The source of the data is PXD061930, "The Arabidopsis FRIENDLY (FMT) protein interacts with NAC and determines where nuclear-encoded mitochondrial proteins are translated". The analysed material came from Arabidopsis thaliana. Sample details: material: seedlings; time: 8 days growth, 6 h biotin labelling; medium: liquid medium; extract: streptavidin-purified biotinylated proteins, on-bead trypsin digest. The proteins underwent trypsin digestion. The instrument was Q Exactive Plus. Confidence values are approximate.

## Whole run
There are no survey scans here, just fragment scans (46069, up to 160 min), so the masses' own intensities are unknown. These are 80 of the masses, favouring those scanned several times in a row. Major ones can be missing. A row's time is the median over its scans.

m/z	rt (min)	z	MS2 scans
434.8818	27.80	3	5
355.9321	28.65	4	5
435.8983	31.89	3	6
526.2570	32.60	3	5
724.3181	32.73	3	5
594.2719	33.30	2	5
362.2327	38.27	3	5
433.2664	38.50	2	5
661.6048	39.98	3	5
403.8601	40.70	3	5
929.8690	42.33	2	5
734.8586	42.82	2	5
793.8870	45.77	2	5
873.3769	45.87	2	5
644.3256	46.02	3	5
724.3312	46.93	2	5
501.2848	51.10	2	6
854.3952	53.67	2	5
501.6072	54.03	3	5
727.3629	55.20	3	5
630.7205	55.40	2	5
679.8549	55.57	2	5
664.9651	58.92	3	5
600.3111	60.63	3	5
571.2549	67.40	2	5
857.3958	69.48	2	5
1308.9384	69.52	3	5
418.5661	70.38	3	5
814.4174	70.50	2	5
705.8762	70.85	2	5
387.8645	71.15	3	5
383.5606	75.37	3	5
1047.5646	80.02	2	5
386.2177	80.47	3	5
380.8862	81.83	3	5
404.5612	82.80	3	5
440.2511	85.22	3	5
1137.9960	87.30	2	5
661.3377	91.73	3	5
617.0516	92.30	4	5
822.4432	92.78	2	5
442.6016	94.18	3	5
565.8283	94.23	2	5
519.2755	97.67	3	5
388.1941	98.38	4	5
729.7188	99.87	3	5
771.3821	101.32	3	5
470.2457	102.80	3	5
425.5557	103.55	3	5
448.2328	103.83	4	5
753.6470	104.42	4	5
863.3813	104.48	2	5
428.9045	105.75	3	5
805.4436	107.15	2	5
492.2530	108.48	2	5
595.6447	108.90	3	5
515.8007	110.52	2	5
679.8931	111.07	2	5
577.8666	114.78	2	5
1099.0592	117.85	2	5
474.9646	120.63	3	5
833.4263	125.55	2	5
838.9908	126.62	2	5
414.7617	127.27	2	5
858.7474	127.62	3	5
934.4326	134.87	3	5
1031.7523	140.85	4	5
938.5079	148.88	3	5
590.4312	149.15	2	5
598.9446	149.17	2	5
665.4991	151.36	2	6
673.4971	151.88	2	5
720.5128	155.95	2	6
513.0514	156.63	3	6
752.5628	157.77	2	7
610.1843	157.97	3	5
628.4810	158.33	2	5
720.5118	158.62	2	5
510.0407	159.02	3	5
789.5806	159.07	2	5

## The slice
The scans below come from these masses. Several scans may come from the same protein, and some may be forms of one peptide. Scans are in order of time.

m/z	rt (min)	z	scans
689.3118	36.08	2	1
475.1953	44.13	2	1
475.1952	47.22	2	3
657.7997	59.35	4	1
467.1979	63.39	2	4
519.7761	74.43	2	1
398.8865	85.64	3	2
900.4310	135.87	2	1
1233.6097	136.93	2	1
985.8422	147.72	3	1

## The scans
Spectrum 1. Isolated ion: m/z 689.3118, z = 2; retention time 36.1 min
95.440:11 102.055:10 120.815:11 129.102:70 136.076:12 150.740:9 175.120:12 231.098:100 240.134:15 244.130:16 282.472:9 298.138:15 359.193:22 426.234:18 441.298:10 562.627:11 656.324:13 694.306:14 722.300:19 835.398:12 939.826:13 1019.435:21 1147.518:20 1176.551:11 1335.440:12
What it could be:
- KDGEYEPAEKPD | 85%
Source protein: Phospholipase D alpha 1 (PLDALPHA1, Q38882)
Peak labels: 231.098 (y2), 359.193 (y3), 656.324 (y6), 244.130 (b2), 722.300 (b6), 1019.435 (b9), 1147.518 (b10), 694.306 (a6), 298.138 (internal-EPA), 426.234 (internal-PAEK), 102.055 (imm(E)), 136.076 (imm(Y))

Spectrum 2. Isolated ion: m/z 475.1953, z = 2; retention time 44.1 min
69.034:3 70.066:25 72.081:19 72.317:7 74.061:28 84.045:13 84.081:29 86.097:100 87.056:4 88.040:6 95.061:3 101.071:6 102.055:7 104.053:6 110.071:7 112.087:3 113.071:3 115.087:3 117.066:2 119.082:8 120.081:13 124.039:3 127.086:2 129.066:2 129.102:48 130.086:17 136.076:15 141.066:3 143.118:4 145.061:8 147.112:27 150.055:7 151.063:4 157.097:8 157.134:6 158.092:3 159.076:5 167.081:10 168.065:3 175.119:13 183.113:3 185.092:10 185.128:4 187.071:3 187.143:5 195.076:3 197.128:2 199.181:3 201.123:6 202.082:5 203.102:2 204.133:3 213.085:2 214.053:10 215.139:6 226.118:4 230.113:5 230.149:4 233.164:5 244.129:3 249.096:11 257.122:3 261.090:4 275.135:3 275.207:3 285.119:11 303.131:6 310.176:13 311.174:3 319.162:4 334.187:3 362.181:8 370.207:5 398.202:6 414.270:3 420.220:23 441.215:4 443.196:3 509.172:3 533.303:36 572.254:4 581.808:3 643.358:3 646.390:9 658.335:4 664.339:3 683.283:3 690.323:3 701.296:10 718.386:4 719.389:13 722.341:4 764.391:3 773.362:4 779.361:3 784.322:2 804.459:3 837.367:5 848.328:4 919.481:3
What it could be:
- TM(ox)EMMYK | 99%
Source protein: Phospholipase D alpha 1 (PLDALPHA1, Q38882) (or a close relative)
Peak labels: 147.112 (y1), 310.176 (y2), 441.215 (y3), 572.254 (y4), 701.296 (y5), 848.328 (y6), 509.172 (b4), 129.102 (y1-H2O), 130.086 (y1-NH3), 683.283 (y5-H2O), 185.092 (b2-CH4SO), 74.061 (a1), 443.196 (parent-CH4SO^2), 84.045 (imm(E-H2O)), 84.081 (imm(K-NH3)), 102.055 (imm(E)), 104.053 (imm(M)), 136.076 (imm(Y))

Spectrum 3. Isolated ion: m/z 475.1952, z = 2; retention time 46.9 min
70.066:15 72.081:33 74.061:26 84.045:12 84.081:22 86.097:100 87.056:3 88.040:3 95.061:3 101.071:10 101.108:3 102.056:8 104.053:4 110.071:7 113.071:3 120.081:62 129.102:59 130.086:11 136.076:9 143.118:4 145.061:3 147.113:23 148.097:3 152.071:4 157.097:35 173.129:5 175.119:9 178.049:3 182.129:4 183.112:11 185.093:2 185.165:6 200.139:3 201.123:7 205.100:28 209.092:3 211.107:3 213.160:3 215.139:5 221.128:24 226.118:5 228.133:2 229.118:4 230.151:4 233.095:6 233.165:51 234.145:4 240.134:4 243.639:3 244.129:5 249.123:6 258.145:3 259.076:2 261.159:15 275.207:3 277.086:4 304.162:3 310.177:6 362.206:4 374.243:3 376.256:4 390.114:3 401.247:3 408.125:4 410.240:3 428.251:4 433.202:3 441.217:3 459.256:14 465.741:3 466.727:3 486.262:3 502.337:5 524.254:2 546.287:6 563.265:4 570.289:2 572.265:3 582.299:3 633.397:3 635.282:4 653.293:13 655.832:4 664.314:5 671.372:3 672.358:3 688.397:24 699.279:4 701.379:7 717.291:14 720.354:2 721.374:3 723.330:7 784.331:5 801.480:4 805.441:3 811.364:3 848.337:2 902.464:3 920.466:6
Same precursor as scan 2, but 3 min later. A modification may sit on another residue here, which would move the fragments between the two sites. Shared peaks include scan 2's y1, y2, y3 and y6.
What it could be:
- TMEM(ox)MYK | 85%
Source protein: Phospholipase D alpha 1 (PLDALPHA1, Q38882) (or a close relative)
Peak labels: 147.113 (y1), 310.177 (y2), 441.217 (y3), 717.291 (y5), 848.337 (y6), 233.095 (b2), 129.102 (y1-H2O), 130.086 (y1-NH3), 524.254 (y4-CH4SO), 653.293 (y5-CH4SO), 699.279 (y5-H2O), 784.331 (y6-CH4SO), 74.061 (a1), 205.100 (a2), 84.045 (imm(E-H2O)), 84.081 (imm(K-NH3)), 101.108 (imm(K)), 102.056 (imm(E)), 104.053 (imm(M)), 136.076 (imm(Y))

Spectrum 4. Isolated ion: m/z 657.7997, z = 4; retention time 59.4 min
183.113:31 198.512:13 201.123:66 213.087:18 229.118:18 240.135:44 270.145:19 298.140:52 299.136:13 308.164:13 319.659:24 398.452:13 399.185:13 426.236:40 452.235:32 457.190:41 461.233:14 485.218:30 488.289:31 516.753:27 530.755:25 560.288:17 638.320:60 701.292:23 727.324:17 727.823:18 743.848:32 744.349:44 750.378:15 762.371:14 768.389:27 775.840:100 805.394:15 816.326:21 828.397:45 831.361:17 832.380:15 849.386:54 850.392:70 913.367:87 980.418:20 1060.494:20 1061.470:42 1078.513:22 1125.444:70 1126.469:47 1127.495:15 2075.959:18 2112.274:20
What it could be:
- EVKKDGEYEPAEKPDPDTDYM(ox)R | 90%
Source protein: Phospholipase D alpha 1 (PLDALPHA1, Q38882)
Peak labels: 485.218 (y3), 701.292 (y5), 816.326 (y6), 913.367 (y7), 457.190 (y7^2), 1125.444 (y9), 727.324 (y12^2), 775.840 (y13^2), 229.118 (b2), 1078.513 (b9), 831.361 (y14-H2O^2), 1127.495 (y19-H2O^2), 768.389 (b7-H2O), 1060.494 (b9-H2O), 1061.470 (b9-NH3), 530.755 (b9-H2O^2), 743.848 (b13-NH3^2), 201.123 (a2), 213.087 (internal-PD), 298.140 (internal-EPA), 426.236 (internal-PAEK), 727.823 (y12^2 M+1), 744.349 (b13-NH3^2 M+1)

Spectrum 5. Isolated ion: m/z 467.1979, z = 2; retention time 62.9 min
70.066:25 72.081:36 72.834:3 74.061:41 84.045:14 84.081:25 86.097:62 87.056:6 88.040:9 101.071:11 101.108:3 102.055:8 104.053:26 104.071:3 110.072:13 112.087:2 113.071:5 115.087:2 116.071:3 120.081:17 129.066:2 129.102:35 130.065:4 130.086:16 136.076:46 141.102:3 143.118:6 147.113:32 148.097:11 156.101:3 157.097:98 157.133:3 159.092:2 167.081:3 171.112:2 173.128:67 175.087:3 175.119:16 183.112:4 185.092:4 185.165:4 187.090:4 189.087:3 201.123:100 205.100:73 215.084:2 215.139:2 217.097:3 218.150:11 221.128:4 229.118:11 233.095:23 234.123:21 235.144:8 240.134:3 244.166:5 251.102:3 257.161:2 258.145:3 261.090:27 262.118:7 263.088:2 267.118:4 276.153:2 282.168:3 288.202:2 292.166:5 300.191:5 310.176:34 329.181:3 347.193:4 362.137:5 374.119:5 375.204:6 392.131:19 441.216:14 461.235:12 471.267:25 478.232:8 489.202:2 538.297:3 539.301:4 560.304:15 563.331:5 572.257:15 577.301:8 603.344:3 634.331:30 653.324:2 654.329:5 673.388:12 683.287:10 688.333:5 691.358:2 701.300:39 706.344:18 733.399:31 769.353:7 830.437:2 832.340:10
Compared with scan 3, the neutral mass is about 15.99 Da lighter. Recurring here: scan 3's b2, y1, y2 and y3. Shifted by that mass: scan 3's y5 to 701.300, y6 to 832.340.
What it could be:
- TMEMMYK | 99%
Source protein: Phospholipase D alpha 1 (PLDALPHA1, Q38882) (or a close relative)
Peak labels: 147.113 (y1), 310.176 (y2), 441.216 (y3), 572.257 (y4), 701.300 (y5), 832.340 (y6), 233.095 (b2), 362.137 (b3), 129.102 (y1-H2O), 130.086 (y1-NH3), 292.166 (y2-H2O), 683.287 (y5-H2O), 215.084 (b2-H2O), 74.061 (a1), 205.100 (a2), 374.119 (internal-MEM-H2O), 392.131 (internal-MEM), 84.045 (imm(E-H2O)), 84.081 (imm(K-NH3)), 101.108 (imm(K)), 102.055 (imm(E)), 104.053 (imm(M)), 136.076 (imm(Y))
Apparently also in the isolation window: DIEVMEAK [z=2] - 218.150 (y2), 229.118 (b2), 347.193 (y3), 478.232 (y4), 577.301 (y5), 706.344 (y6)

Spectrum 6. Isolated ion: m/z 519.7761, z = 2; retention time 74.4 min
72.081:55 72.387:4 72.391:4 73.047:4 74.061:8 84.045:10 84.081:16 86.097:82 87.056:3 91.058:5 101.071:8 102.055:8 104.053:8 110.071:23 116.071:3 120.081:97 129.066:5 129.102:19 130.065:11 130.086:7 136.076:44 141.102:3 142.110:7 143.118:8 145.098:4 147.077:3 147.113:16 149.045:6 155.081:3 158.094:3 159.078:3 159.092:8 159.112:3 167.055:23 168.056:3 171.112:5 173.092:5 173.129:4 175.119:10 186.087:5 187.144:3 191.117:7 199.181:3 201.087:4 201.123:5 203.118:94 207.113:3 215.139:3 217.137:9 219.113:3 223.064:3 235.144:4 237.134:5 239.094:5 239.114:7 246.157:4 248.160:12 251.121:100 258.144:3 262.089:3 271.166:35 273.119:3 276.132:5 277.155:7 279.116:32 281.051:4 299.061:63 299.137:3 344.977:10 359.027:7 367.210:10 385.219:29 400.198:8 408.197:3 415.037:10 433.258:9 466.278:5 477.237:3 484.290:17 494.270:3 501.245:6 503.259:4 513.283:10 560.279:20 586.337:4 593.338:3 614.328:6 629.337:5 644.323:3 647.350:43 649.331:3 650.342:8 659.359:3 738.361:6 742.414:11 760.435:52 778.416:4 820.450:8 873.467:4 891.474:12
What it could be:
- FMIYVHTK | 99%
Source protein: Phospholipase D alpha 1 (PLDALPHA1, Q38882) (or a close relative)
Peak labels: 147.113 (y1), 248.160 (y2), 385.219 (y3), 484.290 (y4), 647.350 (y5), 760.435 (y6), 891.474 (y7), 279.116 (b2), 129.102 (y1-H2O), 130.086 (y1-NH3), 367.210 (y3-H2O), 466.278 (y4-H2O), 629.337 (y5-H2O), 873.467 (y7-H2O), 251.121 (a2), 237.134 (internal-VH), 239.114 (internal-HT), 277.155 (internal-IY), 400.198 (internal-YVH), 408.197 (internal-MIY), 501.245 (internal-YVHT), 513.283 (internal-IYVH), 72.081 (imm(V)), 74.061 (imm(T)), 84.081 (imm(K-NH3)), 86.097 (imm(L/I)), 104.053 (imm(M)), 110.071 (imm(H)), 120.081 (imm(F)), 136.076 (imm(Y))

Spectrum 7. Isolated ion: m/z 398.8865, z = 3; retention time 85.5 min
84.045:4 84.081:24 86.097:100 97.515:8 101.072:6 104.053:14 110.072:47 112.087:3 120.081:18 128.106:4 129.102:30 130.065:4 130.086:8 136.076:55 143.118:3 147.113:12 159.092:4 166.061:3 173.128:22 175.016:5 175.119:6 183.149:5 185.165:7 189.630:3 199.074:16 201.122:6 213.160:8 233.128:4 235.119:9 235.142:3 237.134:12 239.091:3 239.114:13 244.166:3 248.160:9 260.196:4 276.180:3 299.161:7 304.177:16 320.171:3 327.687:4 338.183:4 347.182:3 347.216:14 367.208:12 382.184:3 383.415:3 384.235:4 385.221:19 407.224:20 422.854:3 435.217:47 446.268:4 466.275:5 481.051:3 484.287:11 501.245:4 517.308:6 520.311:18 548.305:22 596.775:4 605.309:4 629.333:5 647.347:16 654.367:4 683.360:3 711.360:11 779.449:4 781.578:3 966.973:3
Compared with scan 6, the neutral mass is about 156.10 Da heavier. Recurring here: that scan's y1, y2, y3, y4 and y5. Shifted by that mass: that scan's b2 to 435.217 (b3 here).
What it could be:
- RFMIYVHTK | 99%
Source protein: Phospholipase D alpha 1 (PLDALPHA1, Q38882) (or a close relative)
Peak labels: 147.113 (y1), 248.160 (y2), 385.221 (y3), 484.287 (y4), 647.347 (y5), 304.177 (b2), 435.217 (b3), 548.305 (b4), 711.360 (b5), 129.102 (y1-H2O), 130.086 (y1-NH3), 367.208 (y3-H2O), 466.275 (y4-H2O), 629.333 (y5-H2O), 347.182 (b5-H2O^2), 276.180 (a2), 407.224 (a3), 237.134 (internal-VH), 239.114 (internal-HT), 320.171 (internal-VHT-H2O), 338.183 (internal-VHT), 501.245 (internal-YVHT), 84.081 (imm(K-NH3)), 86.097 (imm(L/I)), 104.053 (imm(M)), 110.072 (imm(H)), 112.087 (imm(R-NH3)), 120.081 (imm(F)), 136.076 (imm(Y))

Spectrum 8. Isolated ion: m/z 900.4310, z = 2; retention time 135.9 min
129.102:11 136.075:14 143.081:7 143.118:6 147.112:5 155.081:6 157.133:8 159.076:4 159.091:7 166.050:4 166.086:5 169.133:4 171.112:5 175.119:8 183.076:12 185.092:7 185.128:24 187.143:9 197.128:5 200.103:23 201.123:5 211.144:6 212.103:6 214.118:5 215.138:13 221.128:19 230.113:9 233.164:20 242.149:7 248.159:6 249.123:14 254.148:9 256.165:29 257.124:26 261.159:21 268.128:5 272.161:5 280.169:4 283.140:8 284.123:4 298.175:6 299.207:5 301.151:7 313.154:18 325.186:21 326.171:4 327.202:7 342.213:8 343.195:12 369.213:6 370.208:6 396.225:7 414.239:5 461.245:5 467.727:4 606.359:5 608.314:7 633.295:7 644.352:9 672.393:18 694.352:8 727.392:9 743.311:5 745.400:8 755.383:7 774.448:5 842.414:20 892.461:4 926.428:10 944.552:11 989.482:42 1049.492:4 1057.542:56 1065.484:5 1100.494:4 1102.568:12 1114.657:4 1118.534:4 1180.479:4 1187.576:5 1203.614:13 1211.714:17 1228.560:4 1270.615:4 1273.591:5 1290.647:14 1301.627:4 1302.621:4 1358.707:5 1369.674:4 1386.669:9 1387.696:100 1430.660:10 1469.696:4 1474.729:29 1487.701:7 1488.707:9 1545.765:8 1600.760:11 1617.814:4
What it could be:
- AQGLEEDPRNYLTFF | 99%
Source protein: Phospholipase D alpha 1 (PLDALPHA1, Q38882)
Peak labels: 166.086 (y1), 313.154 (y2), 1057.542 (y8), 1301.627 (y10), 1430.660 (y11), 1600.760 (y13), 200.103 (b2), 257.124 (b3), 370.208 (b4), 743.311 (b7), 1273.591 (b11), 1386.669 (b12), 1487.701 (b13), 183.076 (b2-NH3), 1469.696 (b13-H2O), 342.213 (a4), 644.352 (internal-PRNYL), 745.400 (internal-PRNYLT), 136.075 (imm(Y)), 1302.621 (y10 M+1), 1488.707 (b13 M+1)

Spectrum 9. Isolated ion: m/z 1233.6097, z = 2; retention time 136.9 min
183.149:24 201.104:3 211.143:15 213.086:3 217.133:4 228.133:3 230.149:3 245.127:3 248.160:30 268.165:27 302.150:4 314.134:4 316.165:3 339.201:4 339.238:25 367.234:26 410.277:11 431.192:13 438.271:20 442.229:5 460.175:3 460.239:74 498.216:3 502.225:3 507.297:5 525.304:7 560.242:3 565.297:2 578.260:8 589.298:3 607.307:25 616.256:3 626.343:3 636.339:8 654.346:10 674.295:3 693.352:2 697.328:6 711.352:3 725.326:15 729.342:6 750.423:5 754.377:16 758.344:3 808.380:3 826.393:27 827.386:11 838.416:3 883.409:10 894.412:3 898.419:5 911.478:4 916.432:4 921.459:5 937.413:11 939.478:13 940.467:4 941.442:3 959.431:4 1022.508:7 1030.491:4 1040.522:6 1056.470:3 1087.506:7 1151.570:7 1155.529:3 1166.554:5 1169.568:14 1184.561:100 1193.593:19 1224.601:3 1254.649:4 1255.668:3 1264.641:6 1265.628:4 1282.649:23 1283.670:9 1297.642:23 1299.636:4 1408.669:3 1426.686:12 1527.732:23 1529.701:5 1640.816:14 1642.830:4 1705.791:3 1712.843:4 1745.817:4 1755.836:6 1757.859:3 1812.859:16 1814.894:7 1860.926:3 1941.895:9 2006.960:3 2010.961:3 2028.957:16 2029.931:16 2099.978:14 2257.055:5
What it could be:
- PIGVASEGDITELPGFEFFPDTK | 99%
Source protein: Phospholipase D alpha 1 (PLDALPHA1, Q38882)
Peak labels: 248.160 (y2), 460.239 (y4), 607.307 (y5), 754.377 (y6), 1030.491 (y8), 1087.506 (y9), 1184.561 (y10), 1297.642 (y11), 1426.686 (y12), 1527.732 (y13), 1640.816 (y14), 1755.836 (y15), 1812.859 (y16), 1941.895 (y17), 2028.957 (y18), 2099.978 (y19), 211.143 (b2), 268.165 (b3), 367.234 (b4), 438.271 (b5), 525.304 (b6), 654.346 (b7), 826.393 (b9), 939.478 (b10), 1040.522 (b11), 1169.568 (b12), 1282.649 (b13), 1712.843 (b17), 2006.960 (b19), 230.149 (y2-H2O), 442.229 (y4-H2O), 589.298 (y5-H2O), 1166.554 (y10-H2O), 1408.669 (y12-H2O), 898.419 (y16-NH3^2), 507.297 (b6-H2O), 636.339 (b7-H2O), 693.352 (b8-H2O), 808.380 (b9-H2O), 921.459 (b10-H2O), 1022.508 (b11-H2O), 1264.641 (b13-H2O), 183.149 (a2), 339.238 (a4), 410.277 (a5), 911.478 (a10), 1254.649 (a13), 1224.601 (parent-H2O^2), 213.086 (internal-PD), 217.133 (internal-FP-CO), 228.133 (internal-GVA), 245.127 (internal-FP), 302.150 (internal-PGF), 314.134 (internal-PDT), 431.192 (internal-PGFE), 578.260 (internal-PGFEF), 725.326 (internal-PGFEFF)

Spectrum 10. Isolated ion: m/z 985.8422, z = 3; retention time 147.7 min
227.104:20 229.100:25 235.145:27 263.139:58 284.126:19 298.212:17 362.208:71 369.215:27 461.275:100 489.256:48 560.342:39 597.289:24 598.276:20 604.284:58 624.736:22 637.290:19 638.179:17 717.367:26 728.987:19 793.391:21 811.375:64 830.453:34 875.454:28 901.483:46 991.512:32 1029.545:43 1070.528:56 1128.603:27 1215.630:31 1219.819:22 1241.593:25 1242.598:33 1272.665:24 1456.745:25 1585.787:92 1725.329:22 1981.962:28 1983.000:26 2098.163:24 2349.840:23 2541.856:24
What it could be:
- VYVVVPMWPEGLPESGSVQAILDWQR | 99%
Source protein: Phospholipase D alpha 1 (PLDALPHA1, Q38882)
Peak labels: 489.256 (y3), 604.284 (y4), 717.367 (y5), 830.453 (y6), 901.483 (y7), 1029.545 (y8), 1128.603 (y9), 1215.630 (y10), 1272.665 (y11), 1585.787 (y14), 793.391 (y14^2), 1981.962 (y18), 991.512 (y18^2), 263.139 (b2), 362.208 (b3), 461.275 (b4), 560.342 (b5), 235.145 (a2), 227.104 (internal-PE), 229.100 (internal-PM), 284.126 (internal-PEG), 298.212 (internal-VVV)

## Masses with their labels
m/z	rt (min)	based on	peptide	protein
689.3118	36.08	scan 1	KDGEYEPAEKPD	PLDALPHA1
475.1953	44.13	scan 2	TM(ox)EMMYK	PLDALPHA1 (or a close relative)
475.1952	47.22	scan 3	TMEM(ox)MYK	PLDALPHA1 (or a close relative)
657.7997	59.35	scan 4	EVKKDGEYEPAEKPDPDTDYM(ox)R	PLDALPHA1
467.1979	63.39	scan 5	TMEMMYK	PLDALPHA1 (or a close relative)
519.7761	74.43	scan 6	FMIYVHTK	PLDALPHA1 (or a close relative)
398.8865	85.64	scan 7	RFMIYVHTK	PLDALPHA1 (or a close relative)
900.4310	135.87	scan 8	AQGLEEDPRNYLTFF	PLDALPHA1
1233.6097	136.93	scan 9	PIGVASEGDITELPGFEFFPDTK	PLDALPHA1
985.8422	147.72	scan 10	VYVVVPMWPEGLPESGSVQAILDWQR	PLDALPHA1

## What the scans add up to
- Scans 1, 2, 3, 4, 5, 6, 7, 8, 9 and 10: 8 peptides of Phospholipase D alpha 1 (PLDALPHA1, Q38882). These scans cover residues 567-592, 594-600, 608-622, 628-649, 655-663 and 771-793 of its 810 residues. 3 of the peptides could also come from a close relative.